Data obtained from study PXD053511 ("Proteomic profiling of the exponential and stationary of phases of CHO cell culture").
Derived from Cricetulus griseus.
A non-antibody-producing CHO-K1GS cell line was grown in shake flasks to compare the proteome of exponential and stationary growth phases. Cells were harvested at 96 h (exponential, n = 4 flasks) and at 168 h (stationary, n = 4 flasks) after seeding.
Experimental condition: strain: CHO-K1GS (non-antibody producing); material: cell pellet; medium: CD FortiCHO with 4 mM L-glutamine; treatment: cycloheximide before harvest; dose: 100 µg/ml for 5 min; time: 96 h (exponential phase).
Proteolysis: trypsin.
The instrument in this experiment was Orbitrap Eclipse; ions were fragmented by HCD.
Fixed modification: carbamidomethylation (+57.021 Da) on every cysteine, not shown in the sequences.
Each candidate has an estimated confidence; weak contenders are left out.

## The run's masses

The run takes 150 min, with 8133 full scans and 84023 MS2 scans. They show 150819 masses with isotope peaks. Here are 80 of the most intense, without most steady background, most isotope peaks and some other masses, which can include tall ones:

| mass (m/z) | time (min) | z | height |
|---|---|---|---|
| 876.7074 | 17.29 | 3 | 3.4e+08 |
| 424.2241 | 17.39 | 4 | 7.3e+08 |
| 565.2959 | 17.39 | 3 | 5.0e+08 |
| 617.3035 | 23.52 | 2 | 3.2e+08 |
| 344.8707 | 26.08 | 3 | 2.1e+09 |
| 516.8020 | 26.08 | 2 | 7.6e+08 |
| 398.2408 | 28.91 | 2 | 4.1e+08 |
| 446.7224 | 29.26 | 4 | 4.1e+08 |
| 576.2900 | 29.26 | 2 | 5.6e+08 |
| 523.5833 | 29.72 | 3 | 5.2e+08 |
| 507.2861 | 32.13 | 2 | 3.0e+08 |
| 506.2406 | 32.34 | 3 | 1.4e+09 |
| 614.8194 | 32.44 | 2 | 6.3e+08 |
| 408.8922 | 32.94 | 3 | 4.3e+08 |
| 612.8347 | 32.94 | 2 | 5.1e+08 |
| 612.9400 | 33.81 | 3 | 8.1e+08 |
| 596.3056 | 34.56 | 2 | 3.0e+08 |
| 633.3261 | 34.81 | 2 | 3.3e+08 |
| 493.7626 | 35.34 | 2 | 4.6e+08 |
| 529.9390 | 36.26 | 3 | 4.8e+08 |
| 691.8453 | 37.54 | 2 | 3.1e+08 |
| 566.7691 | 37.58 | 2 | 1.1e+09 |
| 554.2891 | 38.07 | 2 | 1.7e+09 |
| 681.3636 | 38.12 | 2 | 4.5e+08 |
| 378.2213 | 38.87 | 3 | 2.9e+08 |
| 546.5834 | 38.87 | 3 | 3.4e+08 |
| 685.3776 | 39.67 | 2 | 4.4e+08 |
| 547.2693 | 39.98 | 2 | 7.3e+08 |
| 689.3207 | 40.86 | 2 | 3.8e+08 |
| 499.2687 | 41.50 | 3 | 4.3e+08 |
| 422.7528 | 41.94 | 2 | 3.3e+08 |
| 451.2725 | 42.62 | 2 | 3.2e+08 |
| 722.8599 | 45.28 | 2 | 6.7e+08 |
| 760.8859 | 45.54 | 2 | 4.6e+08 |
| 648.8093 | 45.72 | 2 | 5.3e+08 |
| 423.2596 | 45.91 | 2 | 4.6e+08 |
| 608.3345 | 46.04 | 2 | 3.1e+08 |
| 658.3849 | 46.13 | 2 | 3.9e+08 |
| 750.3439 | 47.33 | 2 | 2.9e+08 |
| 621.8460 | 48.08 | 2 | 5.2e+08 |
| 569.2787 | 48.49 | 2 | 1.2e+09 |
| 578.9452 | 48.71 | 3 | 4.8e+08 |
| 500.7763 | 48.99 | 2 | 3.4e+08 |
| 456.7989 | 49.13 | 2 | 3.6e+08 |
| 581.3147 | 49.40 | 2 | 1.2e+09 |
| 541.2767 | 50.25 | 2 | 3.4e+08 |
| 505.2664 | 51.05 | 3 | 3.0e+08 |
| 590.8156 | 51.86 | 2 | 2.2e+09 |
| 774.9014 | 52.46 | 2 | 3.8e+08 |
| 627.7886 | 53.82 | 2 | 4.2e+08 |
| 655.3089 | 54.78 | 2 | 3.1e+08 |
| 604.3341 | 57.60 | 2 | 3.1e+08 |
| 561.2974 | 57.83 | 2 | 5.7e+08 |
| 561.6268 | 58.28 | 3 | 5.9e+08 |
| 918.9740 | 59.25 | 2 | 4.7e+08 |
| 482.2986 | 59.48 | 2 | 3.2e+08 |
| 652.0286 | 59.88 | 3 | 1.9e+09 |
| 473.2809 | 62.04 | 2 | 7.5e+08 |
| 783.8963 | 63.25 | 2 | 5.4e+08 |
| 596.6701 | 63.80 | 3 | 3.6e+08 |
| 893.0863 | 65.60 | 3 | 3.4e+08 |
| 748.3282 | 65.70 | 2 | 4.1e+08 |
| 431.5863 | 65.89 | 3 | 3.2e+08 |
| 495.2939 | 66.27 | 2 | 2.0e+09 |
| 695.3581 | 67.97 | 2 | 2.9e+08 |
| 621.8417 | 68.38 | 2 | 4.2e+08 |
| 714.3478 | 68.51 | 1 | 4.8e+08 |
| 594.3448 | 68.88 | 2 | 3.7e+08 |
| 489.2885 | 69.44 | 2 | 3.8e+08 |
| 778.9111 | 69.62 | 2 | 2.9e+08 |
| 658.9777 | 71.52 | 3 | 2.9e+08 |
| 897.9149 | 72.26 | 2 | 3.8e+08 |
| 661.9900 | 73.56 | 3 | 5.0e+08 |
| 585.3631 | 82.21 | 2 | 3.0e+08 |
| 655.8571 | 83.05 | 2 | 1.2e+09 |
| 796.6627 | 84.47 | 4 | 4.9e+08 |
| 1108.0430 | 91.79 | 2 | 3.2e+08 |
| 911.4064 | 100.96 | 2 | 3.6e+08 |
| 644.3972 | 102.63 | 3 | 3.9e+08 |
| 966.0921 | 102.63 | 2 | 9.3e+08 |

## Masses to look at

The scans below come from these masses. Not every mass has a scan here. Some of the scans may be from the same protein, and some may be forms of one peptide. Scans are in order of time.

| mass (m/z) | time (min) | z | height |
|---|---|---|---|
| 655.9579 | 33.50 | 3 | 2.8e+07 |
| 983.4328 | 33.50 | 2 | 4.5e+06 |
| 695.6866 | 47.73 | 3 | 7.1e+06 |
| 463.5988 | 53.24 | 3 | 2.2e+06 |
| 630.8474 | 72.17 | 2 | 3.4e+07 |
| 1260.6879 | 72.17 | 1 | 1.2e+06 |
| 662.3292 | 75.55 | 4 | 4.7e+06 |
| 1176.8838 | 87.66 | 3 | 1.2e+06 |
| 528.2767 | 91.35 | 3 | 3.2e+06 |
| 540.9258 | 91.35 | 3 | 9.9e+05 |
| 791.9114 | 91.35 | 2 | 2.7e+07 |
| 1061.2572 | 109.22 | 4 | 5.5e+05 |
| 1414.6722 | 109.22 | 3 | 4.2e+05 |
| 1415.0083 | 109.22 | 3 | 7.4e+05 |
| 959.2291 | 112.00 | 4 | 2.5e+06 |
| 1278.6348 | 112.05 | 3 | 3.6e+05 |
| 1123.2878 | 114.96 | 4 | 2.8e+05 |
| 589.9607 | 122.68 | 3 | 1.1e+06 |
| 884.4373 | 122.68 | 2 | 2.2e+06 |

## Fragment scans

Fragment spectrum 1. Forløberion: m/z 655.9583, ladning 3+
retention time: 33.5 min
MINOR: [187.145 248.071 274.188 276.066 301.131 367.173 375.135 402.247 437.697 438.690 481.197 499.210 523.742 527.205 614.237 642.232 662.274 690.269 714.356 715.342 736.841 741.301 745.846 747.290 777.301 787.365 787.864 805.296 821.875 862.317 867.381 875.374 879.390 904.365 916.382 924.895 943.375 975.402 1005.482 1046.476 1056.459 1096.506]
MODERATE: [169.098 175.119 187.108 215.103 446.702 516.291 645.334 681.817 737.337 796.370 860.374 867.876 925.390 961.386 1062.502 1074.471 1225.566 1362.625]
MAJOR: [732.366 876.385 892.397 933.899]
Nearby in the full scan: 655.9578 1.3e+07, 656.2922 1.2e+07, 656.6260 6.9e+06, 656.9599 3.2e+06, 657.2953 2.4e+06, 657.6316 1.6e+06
Peak identities: 175.119 y1 +R; 274.188 y2 +V; 402.247 y3 +Q; 516.291 y4 +N; 645.334 y5 +E; 732.366 y6 +S; 892.397 y7 +C; 446.702 y7(2+); 1005.482 y8 +L; 1062.502 y9 +G; 1225.566 y10 +Y; 1362.625 y11 +H; 681.817 y11(2+); 745.846 y12(2+) +Q; 796.370 y13(2+) +T; 876.385 y14(2+) +C; 933.899 y15(2+) +D; 215.103 b2 +VD; 375.135 b3 +C; 741.301 b6 +TQH; 904.365 b7 +Y; 961.386 b8 +G; 481.197 b8(2+); 1074.471 b9 +L; 714.356 y6-H2O; 715.342 y6-NH3; 875.374 y7-NH3; 437.697 y7-H2O(2+); 736.841 y12-H2O(2+); 737.337 y12-NH3(2+); 787.365 y13-H2O(2+); 787.864 y13-NH3(2+); 867.381 y14-H2O(2+); 867.876 y14-NH3(2+); 924.895 y15-H2O(2+); 925.390 y15-NH3(2+); 943.375 b8-H2O; 1056.459 b9-H2O; 187.108 a2; 1046.476 a9; 248.071 int CS; 276.066 int DC; 301.131 int HY; 367.173 int TQH; 527.205 int CTQH
Sequence: VDCTQHYGLCSENQVR [99%]
From: Thioredoxin domain-containing protein 5 (Txndc5, A0A8C2N4D5)

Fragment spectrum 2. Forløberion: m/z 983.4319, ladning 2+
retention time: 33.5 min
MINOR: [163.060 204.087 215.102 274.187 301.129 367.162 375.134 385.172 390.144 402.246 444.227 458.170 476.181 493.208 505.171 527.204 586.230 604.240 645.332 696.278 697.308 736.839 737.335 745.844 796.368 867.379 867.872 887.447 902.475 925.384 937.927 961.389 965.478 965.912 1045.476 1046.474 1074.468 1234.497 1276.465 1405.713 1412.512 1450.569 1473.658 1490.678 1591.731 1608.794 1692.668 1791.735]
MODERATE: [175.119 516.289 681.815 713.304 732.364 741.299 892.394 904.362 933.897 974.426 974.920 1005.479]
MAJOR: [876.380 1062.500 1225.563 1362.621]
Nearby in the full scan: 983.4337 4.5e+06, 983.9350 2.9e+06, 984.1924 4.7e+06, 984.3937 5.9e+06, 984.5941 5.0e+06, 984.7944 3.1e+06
Same neutral mass as scan 1, in a different charge state and at about the same time. Recurring here: scan 1's y9, y10, y11, y11(2+), y12(2+), y13(2+), y14(2+) and y15(2+).
Peak identities: 175.119 y1 +R; 274.187 y2 +V; 402.246 y3 +Q; 516.289 y4 +N; 645.332 y5 +E; 732.364 y6 +S; 892.394 y7 +C; 1005.479 y8 +L; 1062.500 y9 +G; 1225.563 y10 +Y; 1362.621 y11 +H; 681.815 y11(2+); 1490.678 y12 +Q; 745.844 y12(2+); 1591.731 y13 +T; 796.368 y13(2+); 876.380 y14(2+) +C; 933.897 y15(2+) +D; 215.102 b2 +VD; 375.134 b3 +C; 476.181 b4 +T; 604.240 b5 +Q; 741.299 b6 +H; 904.362 b7 +Y; 961.389 b8 +G; 1074.468 b9 +L; 1234.497 b10 +C; 1450.569 b12 +SE; 1692.668 b14 +NQ; 1791.735 b15 +V; 1045.476 y9-NH3; 1473.658 y12-NH3; 736.839 y12-H2O(2+); 737.335 y12-NH3(2+); 867.379 y14-H2O(2+); 867.872 y14-NH3(2+); 925.384 y15-NH3(2+); 458.170 b4-H2O; 586.230 b5-H2O; 713.304 a6; 1046.474 a9; 974.426 prec-H2O(2+); 974.920 prec-NH3(2+); 301.129 int HY; 390.144 int CTQ; 505.171 int DCTQ; 527.204 int CTQH
Sequence: VDCTQHYGLCSENQVR [99%]
From: Thioredoxin domain-containing protein 5 (Txndc5, A0A8C2N4D5)

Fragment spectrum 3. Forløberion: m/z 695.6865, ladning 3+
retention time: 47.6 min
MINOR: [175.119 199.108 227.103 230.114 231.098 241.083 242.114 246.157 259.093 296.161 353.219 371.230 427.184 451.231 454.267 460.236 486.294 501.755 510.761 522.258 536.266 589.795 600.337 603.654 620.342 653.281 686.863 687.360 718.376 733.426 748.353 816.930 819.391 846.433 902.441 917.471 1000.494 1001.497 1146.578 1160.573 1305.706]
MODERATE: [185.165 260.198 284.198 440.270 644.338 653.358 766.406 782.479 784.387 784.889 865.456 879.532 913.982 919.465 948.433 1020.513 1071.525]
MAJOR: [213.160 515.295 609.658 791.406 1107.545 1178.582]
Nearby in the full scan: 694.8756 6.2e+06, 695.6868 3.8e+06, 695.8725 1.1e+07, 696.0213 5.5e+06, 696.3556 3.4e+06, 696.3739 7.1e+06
Peak identities: 260.198 y2 +LK; 486.294 y4 +PE; 782.479 y7 +PKA; 879.532 y8 +P; 440.270 y8(2+); 1305.706 y12; 653.358 y12(2+); 766.406 y14(2+) +PE; 816.930 y15(2+) +T; 865.456 y16(2+) +P; 913.982 y17(2+) +P; 609.658 y17(3+); 259.093 b2 +EE; 371.230 y3-H2O; 241.083 b2-H2O; 231.098 a2; 296.161 int PPT; 427.184 int EPEA; 522.258 int PPTPE; 620.342 int PPKAPE; 653.281 int PEPEAE
Sequence: EEPPTPEPEAEPPKAPELK [99%]
From: Thioredoxin domain-containing protein 5 (Txndc5, A0A8C2N4D5)
Likely interfering peptide: VLASTQFEPTAAR/2 at m/z 695.87, with 175.119 y1; 213.160 b2; 246.157 y2; 284.198 b3; 515.295 y5; 600.337 b6; 644.338 y6; 791.406 y7; 919.465 y8; 1020.513 y9; 1107.545 y10; 1178.582 y11

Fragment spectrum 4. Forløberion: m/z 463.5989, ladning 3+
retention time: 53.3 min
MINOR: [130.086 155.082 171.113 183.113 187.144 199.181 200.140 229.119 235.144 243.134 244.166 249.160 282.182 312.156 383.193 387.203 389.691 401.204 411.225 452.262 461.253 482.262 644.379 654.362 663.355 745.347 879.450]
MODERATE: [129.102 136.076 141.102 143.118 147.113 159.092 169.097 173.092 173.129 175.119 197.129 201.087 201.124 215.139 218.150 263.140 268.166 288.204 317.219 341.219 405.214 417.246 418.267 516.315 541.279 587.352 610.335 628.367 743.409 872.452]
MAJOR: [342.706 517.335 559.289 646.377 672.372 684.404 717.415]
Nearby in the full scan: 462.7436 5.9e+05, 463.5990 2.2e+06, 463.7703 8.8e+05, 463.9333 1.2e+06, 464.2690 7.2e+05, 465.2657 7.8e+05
Peak identities: 147.113 y1 +K; 218.150 y2 +A; 317.219 y3 +V; 418.267 y4 +T; 517.335 y5 +V; 646.377 y6 +E; 717.415 y7 +A; 405.214 b3 +KEF; 559.289 b5 +PG; 672.372 b6 +L; 743.409 b7 +A; 872.452 b8 +E; 129.102 y1-H2O; 130.086 y1-NH3; 200.140 y2-H2O; 201.124 y2-NH3; 628.367 y6-H2O; 387.203 b3-H2O; 541.279 b5-H2O; 654.362 b6-H2O; 644.379 a6; 143.118 int GL-CO; 155.082 int PG; 171.113 int GL; 173.092 int AE-CO; 201.087 int AE; 229.119 int EV; 268.166 int PGL; 401.204 int AEVT
Sequence: KEFPGLAEVTVAK [99%]
From: Thioredoxin domain-containing protein 5 (Txndc5, A0A8C2N4D5)

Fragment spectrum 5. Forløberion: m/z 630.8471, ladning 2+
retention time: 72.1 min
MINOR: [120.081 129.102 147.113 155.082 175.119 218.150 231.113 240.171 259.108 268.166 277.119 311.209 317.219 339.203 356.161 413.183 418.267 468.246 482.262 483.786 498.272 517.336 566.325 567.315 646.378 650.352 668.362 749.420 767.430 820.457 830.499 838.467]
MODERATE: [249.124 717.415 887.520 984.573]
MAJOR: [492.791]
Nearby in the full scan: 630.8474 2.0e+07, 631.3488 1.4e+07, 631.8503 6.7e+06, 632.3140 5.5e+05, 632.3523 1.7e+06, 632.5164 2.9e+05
Against scan 4, this peptide measures about 128.10 Da lighter. Shared peaks include scan 4's y1, y2, y3, y4, y5, y6 and y7. Shifted by that mass: scan 4's b3 to 277.119 (b2 here).
Peak identities: 147.113 y1 +K; 218.150 y2 +A; 317.219 y3 +V; 418.267 y4 +T; 517.336 y5 +V; 646.378 y6 +E; 717.415 y7 +A; 830.499 y8 +L; 887.520 y9 +G; 984.573 y10 +P; 492.791 y10(2+); 566.325 y11(2+) +F; 277.119 b2 +EF; 129.102 y1-H2O; 483.786 y10-H2O(2+); 259.108 b2-H2O; 356.161 b3-H2O; 413.183 b4-H2O; 249.124 a2; 155.082 int PG; 268.166 int PGL; 339.203 int PGLA; 468.246 int PGLAE; 567.315 int PGLAEV; 120.081 imm. F
Sequence: EFPGLAEVTVAK [99%]
From: Thioredoxin domain-containing protein 5 (Txndc5, A0A8C2N4D5)

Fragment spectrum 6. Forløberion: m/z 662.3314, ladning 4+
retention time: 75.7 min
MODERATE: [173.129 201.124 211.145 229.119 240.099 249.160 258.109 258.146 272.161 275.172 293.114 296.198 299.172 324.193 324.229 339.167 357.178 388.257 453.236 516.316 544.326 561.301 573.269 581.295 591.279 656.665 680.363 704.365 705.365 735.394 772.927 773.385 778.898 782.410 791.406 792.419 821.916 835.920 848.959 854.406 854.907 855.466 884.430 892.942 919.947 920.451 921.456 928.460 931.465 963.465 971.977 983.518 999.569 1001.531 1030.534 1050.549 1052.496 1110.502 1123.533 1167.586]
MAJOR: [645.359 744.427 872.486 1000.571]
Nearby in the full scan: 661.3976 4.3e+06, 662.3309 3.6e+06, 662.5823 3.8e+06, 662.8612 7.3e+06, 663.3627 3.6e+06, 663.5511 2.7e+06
Peak identities: 544.326 y4; 931.465 y8; 1030.534 y9 +V; 1167.586 y10 +H; 705.365 y12(2+) +EL; 778.898 y13(2+) +F; 835.920 y14(2+) +N; 892.942 y15(2+) +N; 928.460 y16(2+) +A; 971.977 y17(2+) +S; 299.172 b3 +QGL; 591.279 b5 +YE; 704.365 b6 +L; 884.430 y15-NH3(2+); 919.947 y16-NH3(2+); 963.465 y17-NH3(2+); 573.269 b5-H2O; 773.385 b7-H2O; 272.161 int LSA; 920.451 y16-NH3(2+)+i
Sequence: QGLYELSANNFELHVSQGDHFIK [99%]
From: Thioredoxin domain-containing protein 5 (Txndc5, A0A8C2N4D5)

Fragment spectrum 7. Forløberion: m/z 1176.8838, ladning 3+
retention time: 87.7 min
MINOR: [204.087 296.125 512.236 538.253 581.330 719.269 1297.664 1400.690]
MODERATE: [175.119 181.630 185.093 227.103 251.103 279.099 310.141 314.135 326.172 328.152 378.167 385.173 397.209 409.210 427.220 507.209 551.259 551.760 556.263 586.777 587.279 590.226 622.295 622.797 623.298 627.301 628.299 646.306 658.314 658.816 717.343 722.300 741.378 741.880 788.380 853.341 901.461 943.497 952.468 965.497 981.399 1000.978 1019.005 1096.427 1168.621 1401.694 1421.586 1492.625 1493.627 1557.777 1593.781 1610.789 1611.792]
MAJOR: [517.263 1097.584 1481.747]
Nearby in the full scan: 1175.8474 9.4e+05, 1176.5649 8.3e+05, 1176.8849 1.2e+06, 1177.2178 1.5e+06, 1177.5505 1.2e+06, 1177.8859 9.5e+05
Peak identities: 517.263 y5; 646.306 y6 +E; 717.343 y7 +A; 788.380 y8 +A; 901.461 y9 +L; 1097.584 y11 +PV; 1168.621 y12 +A; 1297.664 y13 +E; 1481.747 y15 +PS; 741.378 y15(2+); 1610.789 y16 +E; 1019.005 y20(2+); 279.099 b2 +DY; 378.167 b3 +V; 507.209 b4 +E; 722.300 b6 +SQ; 853.341 b7 +M; 981.399 b8 +Q; 1096.427 b9 +D; 1421.586 b12 +PEV; 1492.625 b13 +A; 628.299 y6-H2O; 251.103 a2; 185.093 int PS; 227.103 int PE; 296.125 int EPS-H2O; 310.141 int PET-H2O; 314.135 int EPS; 326.172 int PEV; 328.152 int PET; 385.173 int PSEA; 397.209 int PEVA; 427.220 int PETV; 556.263 int PETVE; 581.330 int PVLAAE; 741.880 y15(2+)+i; 1493.627 b13+i; 1611.792 y16+i
Sequence: DYVESQMQDPEVAPETVEPSEAPVLAAEPTGDK [99%]
From: Thioredoxin domain-containing protein 5 (Txndc5, A0A8C2N4D5)

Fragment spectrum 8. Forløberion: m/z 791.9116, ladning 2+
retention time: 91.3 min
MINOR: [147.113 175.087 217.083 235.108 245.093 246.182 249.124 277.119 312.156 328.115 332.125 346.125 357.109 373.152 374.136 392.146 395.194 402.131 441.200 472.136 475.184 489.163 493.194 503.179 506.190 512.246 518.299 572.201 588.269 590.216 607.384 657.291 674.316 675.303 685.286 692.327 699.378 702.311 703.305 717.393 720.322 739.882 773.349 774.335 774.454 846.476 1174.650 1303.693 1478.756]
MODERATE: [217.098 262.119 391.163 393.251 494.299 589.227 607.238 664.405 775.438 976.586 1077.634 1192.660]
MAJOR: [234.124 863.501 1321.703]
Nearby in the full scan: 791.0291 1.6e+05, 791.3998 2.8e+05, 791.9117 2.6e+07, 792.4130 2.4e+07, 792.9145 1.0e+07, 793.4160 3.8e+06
Peak identities: 147.113 y1 +K; 246.182 y2 +V; 393.251 y3 +F; 494.299 y4 +T; 607.384 y5 +I; 664.405 y6 +G; 863.501 y8 +AQ; 976.586 y9 +I; 1077.634 y10 +T; 1192.660 y11 +D; 1321.703 y12 +E; 262.119 b2 +NF; 391.163 b3 +E; 506.190 b4 +D; 607.238 b5 +T; 720.322 b6 +I; 774.454 y7-H2O; 775.438 y7-NH3; 846.476 y8-NH3; 1174.650 y11-H2O; 1303.693 y12-H2O; 245.093 b2-NH3; 373.152 b3-H2O; 374.136 b3-NH3; 489.163 b4-NH3; 589.227 b5-H2O; 590.216 b5-NH3; 702.311 b6-H2O; 773.349 b7-H2O; 774.335 b7-NH3; 234.124 a2; 692.327 a6; 217.083 int DT; 249.124 int TF; 277.119 int FE; 328.115 int EDT-H2O; 346.125 int EDT; 392.146 int FED; 493.194 int FEDT
Sequence: NFEDTIAQGITFVK [99%]
From: Thioredoxin domain-containing protein 5 (Txndc5, A0A8C2N4D5)

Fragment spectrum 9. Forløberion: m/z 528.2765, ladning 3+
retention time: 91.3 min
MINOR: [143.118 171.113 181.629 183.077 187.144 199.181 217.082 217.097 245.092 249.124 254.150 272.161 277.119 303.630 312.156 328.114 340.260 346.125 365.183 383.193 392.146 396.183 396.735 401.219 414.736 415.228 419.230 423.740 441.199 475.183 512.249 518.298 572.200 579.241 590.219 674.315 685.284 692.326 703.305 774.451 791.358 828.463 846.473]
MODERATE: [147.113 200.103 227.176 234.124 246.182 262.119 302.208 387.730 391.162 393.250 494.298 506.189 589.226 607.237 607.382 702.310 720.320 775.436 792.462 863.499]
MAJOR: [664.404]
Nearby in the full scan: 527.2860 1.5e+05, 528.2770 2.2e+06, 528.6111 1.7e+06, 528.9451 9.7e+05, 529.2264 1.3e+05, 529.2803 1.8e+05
Same neutral mass as scan 8, in a different charge state and at about the same time. Shared peaks include scan 8's b6, y1, y2, y3, y4, y5, y6 and y8.
Peak identities: 147.113 y1 +K; 246.182 y2 +V; 393.250 y3 +F; 494.298 y4 +T; 607.382 y5 +I; 664.404 y6 +G; 792.462 y7 +Q; 396.735 y7(2+); 863.499 y8 +A; 262.119 b2 +NF; 391.162 b3 +E; 506.189 b4 +D; 607.237 b5 +T; 720.320 b6 +I; 791.358 b7 +A; 774.451 y7-H2O; 775.436 y7-NH3; 387.730 y7-H2O(2+); 846.473 y8-NH3; 423.740 y8-NH3(2+); 245.092 b2-NH3; 589.226 b5-H2O; 702.310 b6-H2O; 234.124 a2; 579.241 a5; 692.326 a6; 143.118 int GI-CO; 171.113 int GI; 200.103 int AQ; 217.082 int DT; 249.124 int TF; 254.150 int GIT-H2O; 272.161 int GIT; 277.119 int FE; 328.114 int EDT-H2O; 346.125 int EDT; 392.146 int FED; 419.230 int GITF
Sequence: NFEDTIAQGITFVK [99%]
From: Thioredoxin domain-containing protein 5 (Txndc5, A0A8C2N4D5)

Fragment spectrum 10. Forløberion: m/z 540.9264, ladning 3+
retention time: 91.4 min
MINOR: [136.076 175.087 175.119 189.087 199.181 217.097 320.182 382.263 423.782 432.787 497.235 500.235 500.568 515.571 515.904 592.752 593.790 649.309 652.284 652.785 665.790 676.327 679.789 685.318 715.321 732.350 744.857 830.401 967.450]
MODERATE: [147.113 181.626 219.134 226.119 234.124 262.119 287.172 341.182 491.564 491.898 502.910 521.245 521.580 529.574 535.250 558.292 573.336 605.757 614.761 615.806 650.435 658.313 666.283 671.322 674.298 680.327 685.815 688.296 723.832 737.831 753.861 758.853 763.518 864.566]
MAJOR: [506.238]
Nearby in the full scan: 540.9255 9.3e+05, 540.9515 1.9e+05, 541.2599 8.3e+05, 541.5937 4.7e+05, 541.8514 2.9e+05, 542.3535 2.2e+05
Peak identities: no ion series assigned
Sequence: unknown

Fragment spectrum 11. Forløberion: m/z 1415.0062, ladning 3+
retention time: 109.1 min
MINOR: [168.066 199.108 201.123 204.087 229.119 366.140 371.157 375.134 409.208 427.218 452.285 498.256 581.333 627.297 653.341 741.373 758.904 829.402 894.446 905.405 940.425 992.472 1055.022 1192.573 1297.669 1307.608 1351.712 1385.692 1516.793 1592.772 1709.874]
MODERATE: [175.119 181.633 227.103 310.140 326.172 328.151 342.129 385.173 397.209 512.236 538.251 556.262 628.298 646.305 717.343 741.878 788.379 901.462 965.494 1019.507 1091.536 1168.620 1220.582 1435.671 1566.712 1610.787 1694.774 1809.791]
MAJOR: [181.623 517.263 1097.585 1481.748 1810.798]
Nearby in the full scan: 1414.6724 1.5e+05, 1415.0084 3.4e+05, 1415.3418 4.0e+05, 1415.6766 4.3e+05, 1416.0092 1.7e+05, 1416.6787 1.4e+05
Peak identities: 517.263 y5; 646.305 y6 +E; 717.343 y7 +A; 788.379 y8 +A; 901.462 y9 +L; 1097.585 y11 +PV; 1168.620 y12 +A; 1297.669 y13 +E; 1481.748 y15 +PS; 741.373 y15(2+); 1610.787 y16 +E; 1709.874 y17 +V; 229.119 b2 +DL; 829.402 b7; 992.472 b8 +Y; 1091.536 b9 +V; 1220.582 b10 +E; 1307.608 b11 +S; 1435.671 b12 +Q; 1566.712 b13 +M; 1694.774 b14 +Q; 1809.791 b15 +D; 905.405 b15(2+); 628.298 y6-H2O; 1592.772 y16-H2O; 201.123 a2; 199.108 int PT; 227.103 int PE; 310.140 int PET-H2O; 326.172 int PEV; 328.151 int PET; 342.129 int DPE; 371.157 int PTGD; 375.134 int MQD; 385.173 int PSEA; 397.209 int PEVA; 427.218 int PETV; 452.285 int PVLAA; 556.262 int PETVE; 581.333 int PVLAAE; 741.878 y15(2+)+i; 1810.798 b15+i
Sequence: DLESLRDYVESQMQDPEVAPETVEPSEAPVLAAEPTGDK isolated at M+1 [99%]
From: Thioredoxin domain-containing protein 5 (Txndc5, A0A8C2N4D5)

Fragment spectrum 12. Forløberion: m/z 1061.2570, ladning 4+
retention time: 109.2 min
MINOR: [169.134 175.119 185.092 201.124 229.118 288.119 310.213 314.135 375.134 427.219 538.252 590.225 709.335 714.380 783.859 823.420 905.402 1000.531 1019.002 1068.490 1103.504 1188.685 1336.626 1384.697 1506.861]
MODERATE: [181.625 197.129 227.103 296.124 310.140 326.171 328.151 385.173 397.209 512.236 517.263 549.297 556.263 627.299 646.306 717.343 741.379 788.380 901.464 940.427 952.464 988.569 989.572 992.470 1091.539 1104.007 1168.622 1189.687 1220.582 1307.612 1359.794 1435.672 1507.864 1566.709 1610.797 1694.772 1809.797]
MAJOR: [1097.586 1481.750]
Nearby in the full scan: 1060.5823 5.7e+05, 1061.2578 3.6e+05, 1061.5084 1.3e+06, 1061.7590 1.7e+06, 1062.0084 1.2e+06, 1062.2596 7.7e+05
Compared with scan 7, the neutral mass is about 713.37 Da heavier. The peaks in common include scan 7's y8, y9, y11, y12, y15, y15(2+), y16 and y20(2+). Moved by the same mass: scan 7's b2 to 992.470 (b8 here), b3 to 1091.539 (b9 here), b4 to 1220.582 (b10 here), b6 to 1435.672 (b12 here), b7 to 1566.709 (b13 here).
Peak identities: 517.263 y5; 646.306 y6 +E; 717.343 y7 +A; 788.380 y8 +A; 901.464 y9 +L; 1000.531 y10 +V; 1097.586 y11 +P; 549.297 y11(2+); 1168.622 y12 +A; 1384.697 y14 +SE; 1481.750 y15 +P; 741.379 y15(2+); 1610.797 y16 +E; 1019.002 y20(2+); 229.118 b2 +DL; 714.380 b6; 992.470 b8 +DY; 1091.539 b9 +V; 1220.582 b10 +E; 1307.612 b11 +S; 1435.672 b12 +Q; 1566.709 b13 +M; 783.859 b13(2+); 1694.772 b14 +Q; 1809.797 b15 +D; 905.402 b15(2+); 1103.504 b19(2+); 709.335 b12-H2O(2+); 201.124 a2; 169.134 int PV-CO; 185.092 int PS; 197.129 int PV; 227.103 int PE; 288.119 int SEA; 296.124 int EPS-H2O; 310.140 int PET-H2O; 310.213 int PVL; 314.135 int EPS; 326.171 int PEV; 328.151 int PET; 375.134 int MQD; 385.173 int PSEA; 397.209 int PEVA; 427.219 int PETV; 556.263 int PETVE; 1104.007 b19(2+)+i
Sequence: DLESLRDYVESQMQDPEVAPETVEPSEAPVLAAEPTGDK [99%]
From: Thioredoxin domain-containing protein 5 (Txndc5, A0A8C2N4D5)

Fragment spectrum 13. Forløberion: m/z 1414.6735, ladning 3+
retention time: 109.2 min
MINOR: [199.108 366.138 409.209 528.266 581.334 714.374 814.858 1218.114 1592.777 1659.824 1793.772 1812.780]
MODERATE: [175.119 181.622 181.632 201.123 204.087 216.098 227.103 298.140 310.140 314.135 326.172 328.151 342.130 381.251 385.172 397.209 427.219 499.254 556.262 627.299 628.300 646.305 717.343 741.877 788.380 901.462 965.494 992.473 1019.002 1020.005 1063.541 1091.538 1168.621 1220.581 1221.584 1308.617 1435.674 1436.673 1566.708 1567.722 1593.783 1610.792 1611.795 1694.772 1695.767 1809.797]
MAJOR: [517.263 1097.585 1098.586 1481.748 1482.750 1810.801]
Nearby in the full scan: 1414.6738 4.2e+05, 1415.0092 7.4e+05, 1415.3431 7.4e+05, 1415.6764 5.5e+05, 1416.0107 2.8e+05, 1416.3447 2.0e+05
The same neutral mass as scan 12, in a different charge state and at about the same time. The peaks in common include that scan's y7, y8, y9, y11, y12, y15, y16 and y20(2+).
Peak identities: 517.263 y5; 646.305 y6 +E; 717.343 y7 +A; 788.380 y8 +A; 901.462 y9 +L; 1097.585 y11 +PV; 1168.621 y12 +A; 1481.748 y15 +PSE; 1610.792 y16 +E; 1019.002 y20(2+); 714.374 b6; 992.473 b8 +DY; 1091.538 b9 +V; 1220.581 b10 +E; 1435.674 b12 +SQ; 1566.708 b13 +M; 1694.772 b14 +Q; 1809.797 b15 +D; 499.254 y5-H2O; 628.300 y6-H2O; 1592.777 y16-H2O; 1567.722 y30-NH3(2+); 201.123 a2; 1063.541 a9; 199.108 int PT; 216.098 int SQ; 227.103 int PE; 298.140 int APE; 310.140 int PET-H2O; 314.135 int EPS; 326.172 int PEV; 328.151 int PET; 342.130 int DPE; 381.251 int APVL; 385.172 int PSEA; 397.209 int PEVA; 427.219 int PETV; 556.262 int PETVE; 581.334 int PVLAAE; 1098.586 y11+i; 1221.584 b10+i; 1436.673 b12+i; 1482.750 y15+i; 1611.795 y16+i; 1695.767 b14+i; 1810.801 b15+i
Sequence: DLESLRDYVESQMQDPEVAPETVEPSEAPVLAAEPTGDK [90%]
From: Thioredoxin domain-containing protein 5 (Txndc5, A0A8C2N4D5)

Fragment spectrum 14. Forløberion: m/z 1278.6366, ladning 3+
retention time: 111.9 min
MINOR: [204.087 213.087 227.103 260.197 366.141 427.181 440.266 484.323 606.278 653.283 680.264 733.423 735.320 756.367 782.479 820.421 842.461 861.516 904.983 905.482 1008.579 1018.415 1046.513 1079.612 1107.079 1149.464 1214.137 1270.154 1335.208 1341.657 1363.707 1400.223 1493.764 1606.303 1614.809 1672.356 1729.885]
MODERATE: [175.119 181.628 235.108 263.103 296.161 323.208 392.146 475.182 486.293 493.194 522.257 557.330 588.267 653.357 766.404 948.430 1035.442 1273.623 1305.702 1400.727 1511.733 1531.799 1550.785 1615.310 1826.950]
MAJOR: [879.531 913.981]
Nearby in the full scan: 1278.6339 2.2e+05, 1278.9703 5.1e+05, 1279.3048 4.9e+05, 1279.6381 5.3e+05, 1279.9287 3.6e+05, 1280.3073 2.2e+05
Against scan 3, this peptide measures about 1748.85 Da heavier. Recurring here: scan 3's y4, y7, y8, y8(2+), y12, y12(2+), y14(2+) and y17(2+).
Peak identities: 260.197 y2 +LK; 486.293 y4 +PE; 557.330 y5 +A; 782.479 y7 +PK; 879.531 y8 +P; 440.266 y8(2+); 1008.579 y9 +E; 1079.612 y10 +A; 1305.702 y12 +PE; 653.357 y12(2+); 1531.799 y14 +PE; 766.404 y14(2+); 1729.885 y16 +PT; 1826.950 y17 +P; 913.981 y17(2+); 1107.079 y20(2+) +KEE; 1214.137 y22(2+) +TL; 1400.223 y25(2+) +MLQ; 1614.809 y28(2+) +ENW; 263.103 b2 +DF; 392.146 b3 +E; 493.194 b4 +T; 606.278 b5 +L; 735.320 b6 +E; 1035.442 b8 +NW; 861.516 y8-H2O; 904.983 y17-H2O(2+); 1606.303 y28-NH3(2+); 475.182 b4-H2O; 588.267 b5-H2O; 1018.415 b8-NH3; 1149.464 b9-NH3; 235.108 a2; 227.103 int EP; 296.161 int PPT; 323.208 int PPK; 427.181 int EPEA; 522.257 int PPTPE; 653.283 int PEPEAE; 905.482 y17-H2O(2+)+i; 1400.727 y25(2+)+i; 1615.310 y28(2+)+i
Sequence: DFETLENWMLQTLKEEPPTPEPEAEPPKAPELK [99%]
From: Thioredoxin domain-containing protein 5 (Txndc5, A0A8C2N4D5)

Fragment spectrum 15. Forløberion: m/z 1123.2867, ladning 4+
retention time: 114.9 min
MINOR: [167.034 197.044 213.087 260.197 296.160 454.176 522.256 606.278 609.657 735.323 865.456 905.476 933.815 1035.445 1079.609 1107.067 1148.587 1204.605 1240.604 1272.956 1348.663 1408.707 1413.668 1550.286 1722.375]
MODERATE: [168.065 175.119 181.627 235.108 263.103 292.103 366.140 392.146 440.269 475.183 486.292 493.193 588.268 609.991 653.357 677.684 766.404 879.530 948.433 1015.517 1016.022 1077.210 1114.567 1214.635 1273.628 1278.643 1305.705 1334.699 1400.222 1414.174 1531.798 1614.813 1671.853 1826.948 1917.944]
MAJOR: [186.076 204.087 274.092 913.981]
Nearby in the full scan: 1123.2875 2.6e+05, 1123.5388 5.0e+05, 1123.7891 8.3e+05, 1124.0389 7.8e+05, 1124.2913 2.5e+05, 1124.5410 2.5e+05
Peak identities: 260.197 y2 +LK; 486.292 y4 +PE; 879.530 y8; 440.269 y8(2+); 1079.609 y10 +AE; 1305.705 y12 +PE; 653.357 y12(2+); 1531.798 y14 +PE; 766.404 y14(2+); 865.456 y16(2+) +PT; 1826.948 y17 +P; 913.981 y17(2+); 609.657 y17(3+); 1107.067 y20(2+) +KEE; 1334.699 y24(2+); 1400.222 y25(2+) +M; 933.815 y25(3+); 1550.286 y27(2+) +NW; 1614.813 y28(2+) +E; 1114.567 y29(3+) +L; 263.103 b2 +DF; 392.146 b3 +E; 493.193 b4 +T; 606.278 b5 +L; 735.323 b6 +E; 1035.445 b8 +NW; 1413.668 b24(2+); 475.183 b4-H2O; 588.268 b5-H2O; 235.108 a2; 168.065 HexNAc-2H2O; 186.076 HexNAc-H2O; 204.087 HexNAc; 274.092 NeuAc-H2O; 292.103 NeuAc; 366.140 HexHexNAc; 1278.643 Y0(3+); 296.160 int PPT; 522.256 int PPTPE; 609.991 y17(3+)+i; 1414.174 b24(2+)+i
Sequence: DFETLENWMLQTLKEEPPTPEPEAEPPKAPELK and O-linked sugar of composition HexNAc1Hex1NeuAc1 (+656.228 Da), position not fixed by the fragments [90%]
From: Thioredoxin domain-containing protein 5 (Txndc5, A0A8C2N4D5)

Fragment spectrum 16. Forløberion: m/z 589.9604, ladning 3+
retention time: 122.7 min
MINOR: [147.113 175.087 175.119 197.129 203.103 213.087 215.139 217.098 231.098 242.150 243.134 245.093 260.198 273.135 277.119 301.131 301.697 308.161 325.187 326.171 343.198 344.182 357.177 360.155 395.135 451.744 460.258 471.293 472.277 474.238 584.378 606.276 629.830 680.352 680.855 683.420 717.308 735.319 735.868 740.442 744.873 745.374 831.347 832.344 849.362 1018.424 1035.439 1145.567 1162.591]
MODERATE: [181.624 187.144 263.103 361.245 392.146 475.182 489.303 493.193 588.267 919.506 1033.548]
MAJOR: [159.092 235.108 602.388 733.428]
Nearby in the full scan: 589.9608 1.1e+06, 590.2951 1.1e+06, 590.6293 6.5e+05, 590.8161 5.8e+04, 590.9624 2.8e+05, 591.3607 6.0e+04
Compared with scan 14, the neutral mass is about 2066.03 Da lighter. Shared peaks include scan 14's b2, b3, b4, b5, b6, b8 and y2.
Peak identities: 147.113 y1 +K; 260.198 y2 +L; 361.245 y3 +T; 489.303 y4 +Q; 602.388 y5 +L; 301.697 y5(2+); 733.428 y6 +M; 919.506 y7 +W; 460.258 y7(2+); 1033.548 y8 +N; 1162.591 y9 +E; 263.103 b2 +DF; 392.146 b3 +E; 493.193 b4 +T; 606.276 b5 +L; 735.319 b6 +E; 849.362 b7 +N; 1035.439 b8 +W; 471.293 y4-H2O; 472.277 y4-NH3; 584.378 y5-H2O; 451.744 y7-NH3(2+); 1145.567 y9-NH3; 629.830 y10-NH3(2+); 680.352 y11-NH3(2+); 744.873 y12-NH3(2+); 245.093 b2-H2O; 475.182 b4-H2O; 588.267 b5-H2O; 717.308 b6-H2O; 831.347 b7-H2O; 832.344 b7-NH3; 1018.424 b8-NH3; 235.108 a2; 187.144 int TL-CO; 197.129 int TL-H2O; 203.103 int ET-CO; 213.087 int ET-H2O; 215.139 int TL; 231.098 int ET; 242.150 int LQ; 243.134 int LE; 273.135 int NW-CO; 277.119 int FE; 301.131 int NW; 325.187 int LQT-H2O; 326.171 int ETL-H2O; 343.198 int LQT; 344.182 int ETL; 357.177 int LEN; 474.238 int MLQT; 159.092 imm. W; 680.855 y11-NH3(2+)+i; 745.374 y12-NH3(2+)+i
Sequence: DFETLENWMLQTLK [99%]
From: Thioredoxin domain-containing protein 5 (Txndc5, A0A8C2N4D5)

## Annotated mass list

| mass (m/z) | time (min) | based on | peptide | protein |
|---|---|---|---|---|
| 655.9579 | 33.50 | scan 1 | VDCTQHYGLCSENQVR | Txndc5 |
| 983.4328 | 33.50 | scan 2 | VDCTQHYGLCSENQVR | Txndc5 |
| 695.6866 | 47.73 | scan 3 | EEPPTPEPEAEPPKAPELK | Txndc5 |
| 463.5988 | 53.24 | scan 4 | KEFPGLAEVTVAK | Txndc5 |
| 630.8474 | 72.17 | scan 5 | EFPGLAEVTVAK | Txndc5 |
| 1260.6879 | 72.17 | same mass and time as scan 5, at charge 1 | EFPGLAEVTVAK | Txndc5 |
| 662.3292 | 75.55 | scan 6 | QGLYELSANNFELHVSQGDHFIK | Txndc5 |
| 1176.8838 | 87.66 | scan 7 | DYVESQMQDPEVAPETVEPSEAPVLAAEPTGDK | Txndc5 |
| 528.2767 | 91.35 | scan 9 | NFEDTIAQGITFVK | Txndc5 |
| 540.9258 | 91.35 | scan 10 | not assigned | - |
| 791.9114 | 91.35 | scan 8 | NFEDTIAQGITFVK | Txndc5 |
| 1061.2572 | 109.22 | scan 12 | DLESLRDYVESQMQDPEVAPETVEPSEAPVLAAEPTGDK | Txndc5 |
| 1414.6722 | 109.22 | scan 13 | DLESLRDYVESQMQDPEVAPETVEPSEAPVLAAEPTGDK | Txndc5 |
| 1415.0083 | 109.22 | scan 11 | DLESLRDYVESQMQDPEVAPETVEPSEAPVLAAEPTGDK isolated at M+1 | Txndc5 |
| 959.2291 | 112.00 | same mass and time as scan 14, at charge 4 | DFETLENWMLQTLKEEPPTPEPEAEPPKAPELK | Txndc5 |
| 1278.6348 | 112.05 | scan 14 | DFETLENWMLQTLKEEPPTPEPEAEPPKAPELK | Txndc5 |
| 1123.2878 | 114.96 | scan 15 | DFETLENWMLQTLKEEPPTPEPEAEPPKAPELK and O-linked sugar of composition HexNAc1Hex1NeuAc1 (+656.228 Da), position not fixed by the fragments | Txndc5 |
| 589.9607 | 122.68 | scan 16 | DFETLENWMLQTLK | Txndc5 |
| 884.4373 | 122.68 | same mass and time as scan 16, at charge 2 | DFETLENWMLQTLK | Txndc5 |

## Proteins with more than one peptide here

- Scans 1, 2, 3, 4, 5, 6, 7, 8, 9, 11, 12, 13, 14, 15 and 16: 10 peptides of Thioredoxin domain-containing protein 5 (Txndc5, A0A8C2N4D5). These scans cover residues 142-197, 231-246, 268-306, 316-329 and 351-363 of its 417 residues.